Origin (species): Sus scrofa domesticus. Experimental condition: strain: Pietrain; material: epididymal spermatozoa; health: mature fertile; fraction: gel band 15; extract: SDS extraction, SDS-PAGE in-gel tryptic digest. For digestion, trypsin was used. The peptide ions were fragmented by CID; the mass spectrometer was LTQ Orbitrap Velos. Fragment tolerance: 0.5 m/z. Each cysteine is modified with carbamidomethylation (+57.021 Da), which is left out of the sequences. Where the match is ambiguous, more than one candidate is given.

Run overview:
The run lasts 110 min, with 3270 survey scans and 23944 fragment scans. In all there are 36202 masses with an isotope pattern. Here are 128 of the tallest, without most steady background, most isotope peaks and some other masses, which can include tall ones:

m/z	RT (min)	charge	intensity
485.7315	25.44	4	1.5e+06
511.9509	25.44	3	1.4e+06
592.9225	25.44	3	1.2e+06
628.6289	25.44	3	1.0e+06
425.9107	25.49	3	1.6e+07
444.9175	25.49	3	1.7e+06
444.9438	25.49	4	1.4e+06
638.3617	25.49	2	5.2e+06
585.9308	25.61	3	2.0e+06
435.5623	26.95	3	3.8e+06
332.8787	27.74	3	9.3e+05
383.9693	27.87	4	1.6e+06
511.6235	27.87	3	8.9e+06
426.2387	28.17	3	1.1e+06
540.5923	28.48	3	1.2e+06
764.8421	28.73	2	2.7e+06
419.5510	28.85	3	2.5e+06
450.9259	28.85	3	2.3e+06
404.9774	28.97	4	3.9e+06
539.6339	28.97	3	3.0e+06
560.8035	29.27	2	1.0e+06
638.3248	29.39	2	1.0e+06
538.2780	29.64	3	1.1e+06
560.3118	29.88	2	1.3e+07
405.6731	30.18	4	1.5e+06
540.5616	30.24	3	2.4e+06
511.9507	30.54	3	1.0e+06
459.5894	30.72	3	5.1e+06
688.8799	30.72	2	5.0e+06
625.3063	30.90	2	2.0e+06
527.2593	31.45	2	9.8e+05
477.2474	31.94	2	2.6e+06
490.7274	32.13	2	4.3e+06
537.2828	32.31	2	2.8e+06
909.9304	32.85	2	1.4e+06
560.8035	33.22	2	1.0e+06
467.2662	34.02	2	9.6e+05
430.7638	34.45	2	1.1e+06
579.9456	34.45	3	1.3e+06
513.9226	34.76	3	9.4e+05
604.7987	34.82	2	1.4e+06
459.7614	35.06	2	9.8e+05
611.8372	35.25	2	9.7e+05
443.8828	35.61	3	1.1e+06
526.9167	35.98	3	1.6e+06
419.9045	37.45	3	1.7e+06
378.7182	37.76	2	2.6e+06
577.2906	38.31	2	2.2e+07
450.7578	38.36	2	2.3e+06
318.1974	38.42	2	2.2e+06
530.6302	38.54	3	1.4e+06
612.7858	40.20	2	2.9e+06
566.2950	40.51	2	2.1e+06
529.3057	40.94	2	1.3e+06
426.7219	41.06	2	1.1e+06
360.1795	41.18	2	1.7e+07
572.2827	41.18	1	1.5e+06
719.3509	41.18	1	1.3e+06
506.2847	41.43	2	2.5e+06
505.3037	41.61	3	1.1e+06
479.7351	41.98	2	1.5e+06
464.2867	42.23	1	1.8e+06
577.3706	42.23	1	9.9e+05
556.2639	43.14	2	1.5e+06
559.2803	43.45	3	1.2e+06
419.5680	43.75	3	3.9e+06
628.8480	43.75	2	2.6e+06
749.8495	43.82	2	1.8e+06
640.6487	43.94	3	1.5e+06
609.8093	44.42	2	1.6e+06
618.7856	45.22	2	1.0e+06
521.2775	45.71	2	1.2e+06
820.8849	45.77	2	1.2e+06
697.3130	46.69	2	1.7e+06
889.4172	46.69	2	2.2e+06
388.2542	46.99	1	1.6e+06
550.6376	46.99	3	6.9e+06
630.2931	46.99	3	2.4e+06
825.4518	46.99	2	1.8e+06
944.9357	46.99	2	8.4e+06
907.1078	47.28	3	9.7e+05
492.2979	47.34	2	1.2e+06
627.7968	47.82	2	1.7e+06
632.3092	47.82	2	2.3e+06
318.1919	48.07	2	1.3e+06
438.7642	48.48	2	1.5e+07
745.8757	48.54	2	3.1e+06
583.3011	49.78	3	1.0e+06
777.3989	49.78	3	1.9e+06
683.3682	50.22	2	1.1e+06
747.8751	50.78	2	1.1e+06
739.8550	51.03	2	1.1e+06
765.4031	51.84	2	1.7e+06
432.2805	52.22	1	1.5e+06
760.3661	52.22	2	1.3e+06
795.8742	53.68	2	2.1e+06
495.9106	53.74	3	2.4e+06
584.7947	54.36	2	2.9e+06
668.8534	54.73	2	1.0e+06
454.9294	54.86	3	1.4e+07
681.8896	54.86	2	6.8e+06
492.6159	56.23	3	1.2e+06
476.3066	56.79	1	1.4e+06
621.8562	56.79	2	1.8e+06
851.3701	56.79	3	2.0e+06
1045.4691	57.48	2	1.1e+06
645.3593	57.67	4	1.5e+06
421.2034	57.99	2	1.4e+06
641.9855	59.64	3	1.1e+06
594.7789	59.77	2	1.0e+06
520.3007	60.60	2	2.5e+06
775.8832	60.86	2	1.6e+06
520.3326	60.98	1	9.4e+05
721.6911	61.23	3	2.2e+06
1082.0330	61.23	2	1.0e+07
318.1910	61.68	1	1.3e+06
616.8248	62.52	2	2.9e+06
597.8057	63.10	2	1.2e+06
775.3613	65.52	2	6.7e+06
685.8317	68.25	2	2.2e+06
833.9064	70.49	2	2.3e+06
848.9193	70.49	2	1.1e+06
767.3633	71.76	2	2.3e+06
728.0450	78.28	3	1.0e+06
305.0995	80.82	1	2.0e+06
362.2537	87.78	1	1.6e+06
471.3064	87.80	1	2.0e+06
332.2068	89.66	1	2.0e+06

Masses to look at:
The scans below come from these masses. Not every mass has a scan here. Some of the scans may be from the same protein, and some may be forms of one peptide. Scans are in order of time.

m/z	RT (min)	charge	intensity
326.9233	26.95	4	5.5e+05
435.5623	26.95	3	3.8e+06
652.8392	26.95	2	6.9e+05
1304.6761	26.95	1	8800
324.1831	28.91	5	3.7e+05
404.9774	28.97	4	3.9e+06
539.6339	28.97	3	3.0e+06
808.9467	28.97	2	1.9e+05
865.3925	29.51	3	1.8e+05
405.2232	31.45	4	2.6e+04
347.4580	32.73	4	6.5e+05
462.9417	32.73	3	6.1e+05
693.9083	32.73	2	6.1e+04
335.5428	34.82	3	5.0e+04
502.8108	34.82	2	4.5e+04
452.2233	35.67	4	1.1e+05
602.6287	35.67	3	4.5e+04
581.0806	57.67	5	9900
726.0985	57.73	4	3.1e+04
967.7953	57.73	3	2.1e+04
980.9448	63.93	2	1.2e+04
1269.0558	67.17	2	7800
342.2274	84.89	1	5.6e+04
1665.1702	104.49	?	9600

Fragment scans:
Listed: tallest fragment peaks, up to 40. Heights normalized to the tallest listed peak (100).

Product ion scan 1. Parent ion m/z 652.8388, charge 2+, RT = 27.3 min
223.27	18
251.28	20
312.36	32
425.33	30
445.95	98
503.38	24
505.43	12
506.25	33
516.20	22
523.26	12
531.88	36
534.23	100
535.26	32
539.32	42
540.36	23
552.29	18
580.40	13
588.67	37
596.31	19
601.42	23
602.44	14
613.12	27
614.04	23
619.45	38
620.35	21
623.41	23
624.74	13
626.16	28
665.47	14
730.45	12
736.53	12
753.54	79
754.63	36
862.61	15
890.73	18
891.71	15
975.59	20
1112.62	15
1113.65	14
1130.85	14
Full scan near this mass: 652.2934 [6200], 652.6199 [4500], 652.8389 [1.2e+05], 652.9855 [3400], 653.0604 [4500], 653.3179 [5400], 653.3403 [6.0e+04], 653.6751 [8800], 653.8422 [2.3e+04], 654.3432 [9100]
Leading candidate: ELGDHITNLHR, probability 0.99
Assigned peaks:
- y2, 312.36
- y3, 425.33
- y4, 539.32
- y6, 753.54
- y7, 890.73
- y7++, 445.95
- y8++, 503.38
- y9++, 531.88
- y10++, 588.67
- b5, 552.29
- b6, 665.47
- b10, 1130.85
- y5-NH3, 623.41
- y6-NH3, 736.53
- b5-H2O, 534.23
- b8-H2O, 862.61
- b9-H2O, 975.59
- b10-H2O, 1112.62
- b5-H2O isotope, 535.26
- y6 isotope, 754.63

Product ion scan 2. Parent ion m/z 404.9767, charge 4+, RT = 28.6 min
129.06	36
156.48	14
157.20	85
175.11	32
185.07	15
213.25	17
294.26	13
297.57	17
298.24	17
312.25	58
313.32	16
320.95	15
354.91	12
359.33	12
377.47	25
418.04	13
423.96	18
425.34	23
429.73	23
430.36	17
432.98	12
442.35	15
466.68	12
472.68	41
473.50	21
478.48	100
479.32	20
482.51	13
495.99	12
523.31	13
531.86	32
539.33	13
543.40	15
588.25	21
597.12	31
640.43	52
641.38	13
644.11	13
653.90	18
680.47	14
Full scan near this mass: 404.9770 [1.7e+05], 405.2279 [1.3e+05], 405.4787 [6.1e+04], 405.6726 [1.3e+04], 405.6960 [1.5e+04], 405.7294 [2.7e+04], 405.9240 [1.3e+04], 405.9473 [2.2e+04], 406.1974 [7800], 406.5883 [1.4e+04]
Relative to scan 1, this peptide measures about 312.21 Da heavier. Recurring here: scan 1's y2, y3, y4 and y9++.
Leading candidate: AIKELGDHITNLHR, probability 0.99
Assigned peaks:
- y1, 175.11
- y2, 312.25
- y3, 425.34
- y4, 539.33
- y5, 640.43
- y6++, 377.47
- y9++, 531.86
- y12+++, 478.48
- b4, 442.35
- b8++, 432.98
- b11++, 597.12
- y2-H2O, 294.26
- b8-H2O++, 423.96
- y5 isotope, 641.38

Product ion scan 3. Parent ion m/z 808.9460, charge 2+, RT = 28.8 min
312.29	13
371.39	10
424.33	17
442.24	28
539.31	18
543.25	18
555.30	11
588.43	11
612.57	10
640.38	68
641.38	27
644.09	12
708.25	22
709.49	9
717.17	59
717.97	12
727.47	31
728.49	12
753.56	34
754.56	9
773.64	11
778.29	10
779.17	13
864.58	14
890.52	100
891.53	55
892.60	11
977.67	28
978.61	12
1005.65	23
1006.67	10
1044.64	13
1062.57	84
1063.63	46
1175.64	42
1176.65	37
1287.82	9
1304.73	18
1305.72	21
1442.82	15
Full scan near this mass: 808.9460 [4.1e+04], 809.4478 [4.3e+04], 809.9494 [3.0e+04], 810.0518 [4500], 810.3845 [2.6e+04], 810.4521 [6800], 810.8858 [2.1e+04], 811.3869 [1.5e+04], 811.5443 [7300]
Same neutral mass as scan 2, in a different charge state and at about the same time. The peaks in common include that scan's b4, y2, y4 and y5.
Leading candidate: AIKELGDHITNLHR, probability 0.99
Assigned peaks:
- y2, 312.29
- y4, 539.31
- y5, 640.38
- y6, 753.56
- y7, 890.52
- y8, 1005.65
- y9, 1062.57
- y10, 1175.64
- y10++, 588.43
- y11, 1304.73
- y12++, 717.17
- y13++, 773.64
- b4, 442.24
- b5, 555.30
- b6, 612.57
- b7, 727.47
- b8, 864.58
- b9, 977.67
- b12, 1305.72
- b13, 1442.82
- y9-H2O, 1044.64
- b4-H2O, 424.33
- b12-H2O, 1287.82
- y5 isotope, 641.38
- b7 isotope, 728.49
- y6 isotope, 754.56
- y7 isotope, 891.53
- b9 isotope, 978.61
- y8 isotope, 1006.67
- y9 isotope, 1063.63
- y10 isotope, 1176.65

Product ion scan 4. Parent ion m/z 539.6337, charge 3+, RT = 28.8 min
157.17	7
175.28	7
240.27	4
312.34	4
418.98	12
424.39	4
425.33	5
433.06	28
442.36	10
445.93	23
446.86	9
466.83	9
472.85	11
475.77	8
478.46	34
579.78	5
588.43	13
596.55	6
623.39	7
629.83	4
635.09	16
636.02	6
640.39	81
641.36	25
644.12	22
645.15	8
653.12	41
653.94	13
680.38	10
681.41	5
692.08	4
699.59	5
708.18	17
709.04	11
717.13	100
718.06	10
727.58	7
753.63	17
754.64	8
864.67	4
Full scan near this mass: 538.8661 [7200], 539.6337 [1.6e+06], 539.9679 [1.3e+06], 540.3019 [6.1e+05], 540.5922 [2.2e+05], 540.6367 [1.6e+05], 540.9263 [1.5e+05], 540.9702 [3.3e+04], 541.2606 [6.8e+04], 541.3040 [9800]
Same neutral mass as scan 2, at another charge and at about the same time. Recurring here: that scan's b4, b8++, y1, y2, y5 and y12+++.
Leading candidate: AIKELGDHITNLHR, probability 0.99
Assigned peaks:
- y1, 175.28
- y2, 312.34
- y5, 640.39
- y6, 753.63
- y7++, 445.93
- y11++, 653.12
- y12++, 717.13
- y12+++, 478.46
- b4, 442.36
- b7, 727.58
- b8, 864.67
- b8++, 433.06
- y5-NH3, 623.39
- y11-H2O++, 644.12
- y12-H2O++, 708.18
- y5 isotope, 641.36
- y6 isotope, 754.64

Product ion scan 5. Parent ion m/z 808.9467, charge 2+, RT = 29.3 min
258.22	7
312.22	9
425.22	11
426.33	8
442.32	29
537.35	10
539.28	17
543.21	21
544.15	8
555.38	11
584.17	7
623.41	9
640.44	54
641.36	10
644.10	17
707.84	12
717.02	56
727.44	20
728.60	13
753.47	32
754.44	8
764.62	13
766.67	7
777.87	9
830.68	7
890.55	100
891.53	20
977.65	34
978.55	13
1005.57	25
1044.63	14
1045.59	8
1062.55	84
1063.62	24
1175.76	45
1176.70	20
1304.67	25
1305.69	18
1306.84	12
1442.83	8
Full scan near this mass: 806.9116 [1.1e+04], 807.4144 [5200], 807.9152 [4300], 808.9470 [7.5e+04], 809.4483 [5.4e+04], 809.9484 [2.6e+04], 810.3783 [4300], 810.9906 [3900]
Same neutral mass as scan 4, in a different charge state and at about the same time. Recurring here: scan 4's b4, b7, y2, y5, y6 and y12++.
Leading candidate: AIKELGDHITNLHR, probability 0.99
Assigned peaks:
- y2, 312.22
- y4, 539.28
- y5, 640.44
- y6, 753.47
- y7, 890.55
- y8, 1005.57
- y9, 1062.55
- y10, 1175.76
- y11, 1304.67
- y12++, 717.02
- b4, 442.32
- b5, 555.38
- b7, 727.44
- b9, 977.65
- b13, 1442.83
- y5-NH3, 623.41
- y9-H2O, 1044.63
- y11-H2O++, 644.10
- y13-H2O++, 764.62
- b5-H2O, 537.35
- y3 or b4-NH3, 425.22
- y5 isotope, 641.36
- y6 isotope, 754.44
- y7 isotope, 891.53
- b9 isotope, 978.55
- y9 isotope, 1063.62
- y10 isotope, 1176.70

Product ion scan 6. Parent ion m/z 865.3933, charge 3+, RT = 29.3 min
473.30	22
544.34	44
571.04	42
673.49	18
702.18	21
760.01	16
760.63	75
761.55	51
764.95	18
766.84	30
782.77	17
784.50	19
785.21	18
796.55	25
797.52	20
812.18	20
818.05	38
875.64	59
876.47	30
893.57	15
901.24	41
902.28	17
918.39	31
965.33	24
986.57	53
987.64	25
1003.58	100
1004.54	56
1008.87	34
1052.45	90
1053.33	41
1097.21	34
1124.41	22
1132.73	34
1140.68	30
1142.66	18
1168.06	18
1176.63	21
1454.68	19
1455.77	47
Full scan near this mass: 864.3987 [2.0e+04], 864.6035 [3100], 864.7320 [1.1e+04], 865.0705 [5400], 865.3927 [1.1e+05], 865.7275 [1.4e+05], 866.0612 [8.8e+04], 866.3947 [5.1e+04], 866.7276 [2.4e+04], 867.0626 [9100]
Leading candidate: (+42.01)-TTSCSSQVRQNYHQDSEAAINR, probability 0.99
Assigned peaks:
- y4, 473.30
- y5, 544.34
- y6, 673.49
- y7, 760.63
- y8, 875.64
- y9, 1003.58
- y10, 1140.68
- y10++, 571.04
- y15++, 901.24
- y16++, 965.33
- y17++, 1008.87
- y18++, 1052.45
- y20+++, 784.50
- y21+++, 818.05
- b8, 893.57
- b12, 1454.68
- b13++, 796.55
- b15++, 918.39
- b19++, 1097.21
- y8 isotope, 876.47
- y9 isotope, 1004.54

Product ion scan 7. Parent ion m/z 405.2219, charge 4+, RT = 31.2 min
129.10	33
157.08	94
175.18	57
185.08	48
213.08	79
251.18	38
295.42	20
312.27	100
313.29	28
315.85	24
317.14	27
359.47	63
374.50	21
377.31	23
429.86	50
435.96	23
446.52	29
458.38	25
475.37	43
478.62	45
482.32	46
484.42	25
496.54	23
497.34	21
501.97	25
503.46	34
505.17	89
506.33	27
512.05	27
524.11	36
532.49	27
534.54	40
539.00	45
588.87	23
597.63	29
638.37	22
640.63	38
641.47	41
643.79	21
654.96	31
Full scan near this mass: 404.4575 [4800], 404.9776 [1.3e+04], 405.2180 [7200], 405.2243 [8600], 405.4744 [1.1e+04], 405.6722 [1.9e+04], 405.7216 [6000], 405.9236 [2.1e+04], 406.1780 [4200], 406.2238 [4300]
Leading candidate: AIKELGDHITN(+0.98)LHR, probability 0.70; or none of these, probability 0.30
Assigned peaks:
- y1, 175.18
- y2, 312.27
- y5, 641.47
- y7++, 446.52
- y9++, 532.49
- b11++, 597.63
- b13+++, 482.32

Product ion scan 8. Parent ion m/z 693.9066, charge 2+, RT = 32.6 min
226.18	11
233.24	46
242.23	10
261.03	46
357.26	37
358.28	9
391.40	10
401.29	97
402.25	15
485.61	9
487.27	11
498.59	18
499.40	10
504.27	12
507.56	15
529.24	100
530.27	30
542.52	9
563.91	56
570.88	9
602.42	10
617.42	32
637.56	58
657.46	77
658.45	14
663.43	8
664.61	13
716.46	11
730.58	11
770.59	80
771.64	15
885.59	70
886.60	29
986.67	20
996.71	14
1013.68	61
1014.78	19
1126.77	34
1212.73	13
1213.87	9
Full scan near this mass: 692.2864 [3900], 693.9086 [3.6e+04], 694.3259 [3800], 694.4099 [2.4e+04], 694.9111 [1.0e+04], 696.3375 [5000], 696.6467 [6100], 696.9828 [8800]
Leading candidate: IFLQDIKKPER, probability 0.99
Assigned peaks:
- y3, 401.29
- y4, 529.24
- y5, 657.46
- y6, 770.59
- y7, 885.59
- y8, 1013.68
- y8++, 507.56
- y9, 1126.77
- y9++, 563.91
- y10++, 637.56
- b5, 617.42
- b6, 730.58
- b8, 986.67
- b9++, 542.52
- b10, 1212.73
- y8-NH3, 996.71
- y8-H2O++, 498.59
- a2, 233.24
- y3 isotope, 402.25
- y4 isotope, 530.27
- y5 isotope, 658.45
- y6 isotope, 771.64
- y7 isotope, 886.60
- y8 isotope, 1014.78
- b10 isotope, 1213.87

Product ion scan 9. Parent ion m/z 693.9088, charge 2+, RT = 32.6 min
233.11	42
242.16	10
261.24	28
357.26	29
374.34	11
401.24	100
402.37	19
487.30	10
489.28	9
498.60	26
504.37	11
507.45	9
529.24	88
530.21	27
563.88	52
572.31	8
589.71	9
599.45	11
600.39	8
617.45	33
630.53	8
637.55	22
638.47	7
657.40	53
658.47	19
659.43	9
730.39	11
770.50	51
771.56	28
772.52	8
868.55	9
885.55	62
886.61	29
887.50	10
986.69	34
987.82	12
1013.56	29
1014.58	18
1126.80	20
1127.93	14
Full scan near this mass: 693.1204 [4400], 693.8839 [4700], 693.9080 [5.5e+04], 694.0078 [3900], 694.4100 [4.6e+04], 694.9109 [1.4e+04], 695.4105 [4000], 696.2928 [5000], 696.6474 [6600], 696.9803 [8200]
Same precursor as scan 8 and at about the same time. The peaks in common include that scan's y5, y6, y7, y8, y8++, y9, y9++ and y10++.
Leading candidate: IFLQDIKKPER, probability 0.99
Assigned peaks:
- y3, 401.24
- y4, 529.24
- y5, 657.40
- y6, 770.50
- y7, 885.55
- y8, 1013.56
- y8++, 507.45
- y9, 1126.80
- y9++, 563.88
- y10++, 637.55
- b2, 261.24
- b3, 374.34
- b5, 617.45
- b6, 730.39
- b8, 986.69
- y7-NH3, 868.55
- b3-NH3, 357.26
- a2, 233.11
- y3 isotope, 402.37
- y4 isotope, 530.21
- y5 isotope, 658.47
- y6 isotope, 771.56
- y7 isotope, 886.61
- b8 isotope, 987.82
- y8 isotope, 1014.58
- y9 isotope, 1127.93

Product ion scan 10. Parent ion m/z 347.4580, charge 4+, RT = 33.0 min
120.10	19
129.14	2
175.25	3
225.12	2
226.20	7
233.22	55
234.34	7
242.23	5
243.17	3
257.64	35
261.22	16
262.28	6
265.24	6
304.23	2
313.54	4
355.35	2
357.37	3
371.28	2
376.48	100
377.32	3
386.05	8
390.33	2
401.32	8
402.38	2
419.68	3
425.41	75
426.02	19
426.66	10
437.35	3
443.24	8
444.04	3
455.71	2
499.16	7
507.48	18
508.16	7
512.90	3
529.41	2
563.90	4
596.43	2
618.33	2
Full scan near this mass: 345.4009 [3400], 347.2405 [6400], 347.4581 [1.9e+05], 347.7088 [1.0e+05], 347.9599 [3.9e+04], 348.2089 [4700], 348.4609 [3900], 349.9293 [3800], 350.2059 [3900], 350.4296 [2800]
The same neutral mass as scan 9, at another charge and at about the same time. Shared peaks include scan 9's b2, y3, y4, y8++ and y9++.
Leading candidate: IFLQDIKKPER, probability 0.99
Assigned peaks:
- y1, 175.25
- y2, 304.23
- y3, 401.32
- y4, 529.41
- y6++, 386.05
- y6+++, 257.64
- y7++, 443.24
- y8++, 507.48
- y9++, 563.90
- y9+++, 376.48
- y10+++, 425.41
- b2, 261.22
- a2, 233.22
- imm(F), 120.10
- y3 isotope, 402.38

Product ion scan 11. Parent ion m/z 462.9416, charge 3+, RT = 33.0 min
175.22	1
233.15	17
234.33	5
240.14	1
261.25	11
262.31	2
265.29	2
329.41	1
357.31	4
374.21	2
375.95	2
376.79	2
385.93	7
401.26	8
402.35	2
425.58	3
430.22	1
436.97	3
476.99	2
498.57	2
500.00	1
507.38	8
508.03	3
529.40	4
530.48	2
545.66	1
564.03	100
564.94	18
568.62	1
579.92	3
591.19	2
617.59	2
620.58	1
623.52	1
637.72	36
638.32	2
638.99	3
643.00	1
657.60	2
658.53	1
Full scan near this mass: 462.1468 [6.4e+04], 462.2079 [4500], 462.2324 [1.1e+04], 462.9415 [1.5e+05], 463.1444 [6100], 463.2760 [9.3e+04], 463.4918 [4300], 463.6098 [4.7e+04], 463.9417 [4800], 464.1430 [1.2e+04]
Same neutral mass as scan 10, at another charge and at about the same time. The peaks in common include that scan's b2, y3, y4, y6++, y8++ and y9++.
Leading candidate: IFLQDIKKPER, probability 0.99
Assigned peaks:
- y3, 401.26
- y4, 529.40
- y5, 657.60
- y6++, 385.93
- y8++, 507.38
- y9++, 564.03
- y10++, 637.72
- b2, 261.25
- b5, 617.59
- a2, 233.15
- y3 isotope, 402.35
- y5 isotope, 658.53

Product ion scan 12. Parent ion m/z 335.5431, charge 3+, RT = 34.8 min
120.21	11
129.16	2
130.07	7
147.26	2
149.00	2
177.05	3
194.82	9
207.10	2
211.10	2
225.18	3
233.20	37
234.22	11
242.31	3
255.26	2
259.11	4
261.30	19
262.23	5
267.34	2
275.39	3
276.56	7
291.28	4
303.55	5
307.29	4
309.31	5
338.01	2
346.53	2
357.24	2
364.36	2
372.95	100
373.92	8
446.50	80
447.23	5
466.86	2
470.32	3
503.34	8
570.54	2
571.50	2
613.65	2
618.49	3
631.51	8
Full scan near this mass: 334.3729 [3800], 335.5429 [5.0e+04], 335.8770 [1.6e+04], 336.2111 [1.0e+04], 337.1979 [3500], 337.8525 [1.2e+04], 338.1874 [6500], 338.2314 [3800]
Compared with scan 8, this peptide measures about 382.19 Da lighter. Moved by the same mass, divided by the ion's charge: that scan's y5 to 275.39 (y2 here), y7 to 503.34 (y4 here), y8 to 631.51 (y5 here), y9++ to 372.95 (y6++ here), y10++ to 446.50 (y7++ here).
Leading candidate: IFLQDIKK, probability 0.99
Assigned peaks:
- y2, 275.39
- y3++, 194.82
- y4, 503.34
- y5, 631.51
- y6++, 372.95
- y7++, 446.50
- b2, 261.30
- b5++, 309.31
- a2, 233.20
- imm(F), 120.21

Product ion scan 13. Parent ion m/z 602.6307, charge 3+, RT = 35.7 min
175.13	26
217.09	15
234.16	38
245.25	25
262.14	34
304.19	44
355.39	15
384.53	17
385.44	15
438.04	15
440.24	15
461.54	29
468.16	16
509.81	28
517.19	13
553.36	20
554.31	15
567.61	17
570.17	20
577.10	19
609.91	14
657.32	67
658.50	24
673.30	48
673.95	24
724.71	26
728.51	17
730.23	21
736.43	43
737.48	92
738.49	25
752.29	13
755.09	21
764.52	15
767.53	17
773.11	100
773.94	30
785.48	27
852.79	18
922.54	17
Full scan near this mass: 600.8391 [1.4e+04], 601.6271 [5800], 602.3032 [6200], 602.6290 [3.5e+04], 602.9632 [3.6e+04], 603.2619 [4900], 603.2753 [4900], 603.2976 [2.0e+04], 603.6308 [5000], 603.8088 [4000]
Leading candidate: NFAKYFLHQSHEER, probability 0.99
Assigned peaks:
- y1, 175.13
- y2, 304.19
- y3++, 217.09
- y4, 570.17
- y5, 657.32
- y6, 785.48
- y7, 922.54
- y10++, 673.30
- y11++, 737.48
- y12++, 773.11
- b2, 262.14
- y11-H2O++, 728.51
- b10-H2O++, 609.91
- a2, 234.16
- y5 isotope, 658.50

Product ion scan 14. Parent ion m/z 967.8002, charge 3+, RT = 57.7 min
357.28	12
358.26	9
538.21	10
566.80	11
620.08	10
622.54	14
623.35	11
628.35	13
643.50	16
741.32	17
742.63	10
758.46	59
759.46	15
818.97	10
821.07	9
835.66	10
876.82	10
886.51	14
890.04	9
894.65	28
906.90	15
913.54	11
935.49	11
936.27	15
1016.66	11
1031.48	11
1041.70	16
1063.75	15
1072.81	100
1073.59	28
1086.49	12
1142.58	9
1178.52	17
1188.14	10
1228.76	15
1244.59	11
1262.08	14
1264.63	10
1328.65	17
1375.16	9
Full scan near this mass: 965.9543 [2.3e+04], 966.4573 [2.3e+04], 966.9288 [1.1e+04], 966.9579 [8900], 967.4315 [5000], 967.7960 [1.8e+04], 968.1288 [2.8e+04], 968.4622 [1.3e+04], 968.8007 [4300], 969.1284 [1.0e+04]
Leading candidate: LATDKNDPHLCDFIETHYLDEQVK, probability 0.99
Assigned peaks:
- y7, 894.65
- y8, 1031.48
- y13++, 818.97
- y17++, 1072.81
- y22+++, 906.90
- b6, 643.50
- b7, 758.46
- b14++, 821.07
- b16++, 936.27
- b18++, 1086.49
- b19++, 1142.58
- b21++, 1264.63
- b22++, 1328.65
- b22+++, 886.51
- y17-H2O++, 1063.75
- b7 isotope, 759.46

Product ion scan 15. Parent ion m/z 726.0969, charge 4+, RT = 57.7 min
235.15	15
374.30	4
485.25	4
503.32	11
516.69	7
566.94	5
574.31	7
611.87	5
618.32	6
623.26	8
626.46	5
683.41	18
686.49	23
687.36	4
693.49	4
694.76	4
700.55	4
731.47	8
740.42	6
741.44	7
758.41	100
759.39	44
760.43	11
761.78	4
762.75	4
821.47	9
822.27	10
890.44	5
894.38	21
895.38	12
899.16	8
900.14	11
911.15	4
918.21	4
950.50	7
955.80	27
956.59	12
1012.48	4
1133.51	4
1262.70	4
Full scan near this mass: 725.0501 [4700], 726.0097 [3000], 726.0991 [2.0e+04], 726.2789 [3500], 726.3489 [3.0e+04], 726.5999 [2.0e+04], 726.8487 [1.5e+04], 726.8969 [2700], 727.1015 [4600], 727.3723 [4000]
Leading candidate: LATDKNDPHLCDFIETHYLDEQVK, probability 0.99
Assigned peaks:
- y3, 374.30
- y4, 503.32
- y5, 618.32
- y6, 731.47
- y7, 894.38
- y9++, 566.94
- y14++, 899.16
- y15++, 955.80
- y16+++, 683.41
- b7, 758.41
- y4-H2O, 485.25
- b7-H2O, 740.42
- b7-NH3, 741.44
- b7 isotope, 759.39
- y7 isotope, 895.38

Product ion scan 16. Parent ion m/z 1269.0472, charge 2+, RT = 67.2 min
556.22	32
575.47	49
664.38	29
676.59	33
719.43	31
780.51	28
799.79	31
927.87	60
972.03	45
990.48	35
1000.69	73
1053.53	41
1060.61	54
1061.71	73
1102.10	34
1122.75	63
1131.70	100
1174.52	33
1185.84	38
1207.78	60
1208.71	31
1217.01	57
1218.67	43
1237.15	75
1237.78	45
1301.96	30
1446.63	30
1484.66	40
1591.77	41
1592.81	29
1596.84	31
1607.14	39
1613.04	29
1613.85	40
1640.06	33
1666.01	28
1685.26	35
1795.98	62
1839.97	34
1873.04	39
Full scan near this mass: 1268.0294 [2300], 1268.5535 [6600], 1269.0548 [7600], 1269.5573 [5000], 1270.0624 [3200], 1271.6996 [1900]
Leading candidate: MGAPEYGM(+15.99)AEYLFDKHTLGSSES via the M+1 peak, probability 0.50; or M(+15.99)GAPEYGMAEYLFDKHTLGSSES via the M+1 peak, probability 0.15; or none of these, probability 0.35
Same sequence; the site is what is uncertain.
Assigned peaks (best match):
- y10, 1060.61
- y11, 1207.78
- y14, 1613.04
- y21++, 1174.52
- b10, 1053.53
- b14, 1591.77
- y15-H2O, 1666.01
- y11 isotope, 1208.71
- b14 isotope, 1592.81

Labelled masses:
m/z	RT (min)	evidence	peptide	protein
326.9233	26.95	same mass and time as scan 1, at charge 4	ELGDHITNLHR	FTH1
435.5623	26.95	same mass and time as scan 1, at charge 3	ELGDHITNLHR	FTH1
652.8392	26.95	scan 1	ELGDHITNLHR	FTH1
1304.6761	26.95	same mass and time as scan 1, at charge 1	ELGDHITNLHR	FTH1
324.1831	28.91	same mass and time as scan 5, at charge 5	AIKELGDHITNLHR	FTH1
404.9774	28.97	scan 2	AIKELGDHITNLHR	FTH1
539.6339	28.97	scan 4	AIKELGDHITNLHR	FTH1
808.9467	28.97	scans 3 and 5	AIKELGDHITNLHR	FTH1
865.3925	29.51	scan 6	(+42.01)-TTSCSSQVRQNYHQDSEAAINR	FTH1
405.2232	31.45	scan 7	AIKELGDHITN(+0.98)LHR (uncertain)	FTH1, if the peptide is right
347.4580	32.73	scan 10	IFLQDIKKPER	FTH1
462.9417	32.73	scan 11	IFLQDIKKPER	FTH1
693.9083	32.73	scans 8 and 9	IFLQDIKKPER	FTH1
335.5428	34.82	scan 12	IFLQDIKK	FTH1
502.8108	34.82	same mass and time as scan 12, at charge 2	IFLQDIKK	FTH1
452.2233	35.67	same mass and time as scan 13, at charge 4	NFAKYFLHQSHEER	FTH1
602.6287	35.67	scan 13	NFAKYFLHQSHEER	FTH1
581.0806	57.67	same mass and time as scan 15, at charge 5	LATDKNDPHLCDFIETHYLDEQVK	FTH1
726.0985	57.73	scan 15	LATDKNDPHLCDFIETHYLDEQVK	FTH1
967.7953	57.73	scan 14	LATDKNDPHLCDFIETHYLDEQVK	FTH1
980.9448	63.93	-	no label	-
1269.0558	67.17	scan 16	MGAPEYGM(+15.99)AEYLFDKHTLGSSES via the M+1 peak (uncertain)	FTH1, if the peptide is right
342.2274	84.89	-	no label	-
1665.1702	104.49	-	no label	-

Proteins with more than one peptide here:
- Scans 1, 2, 3, 4, 5, 6, 8, 9, 10, 11, 12, 13, 14 and 15: 7 peptides of Ferritin (FTH1, A0A8D1KMQ5). These scans cover residues 2-23, 58-71, 88-98 and 128-165 of its 188 residues. Scans 7 and 16 may belong here too.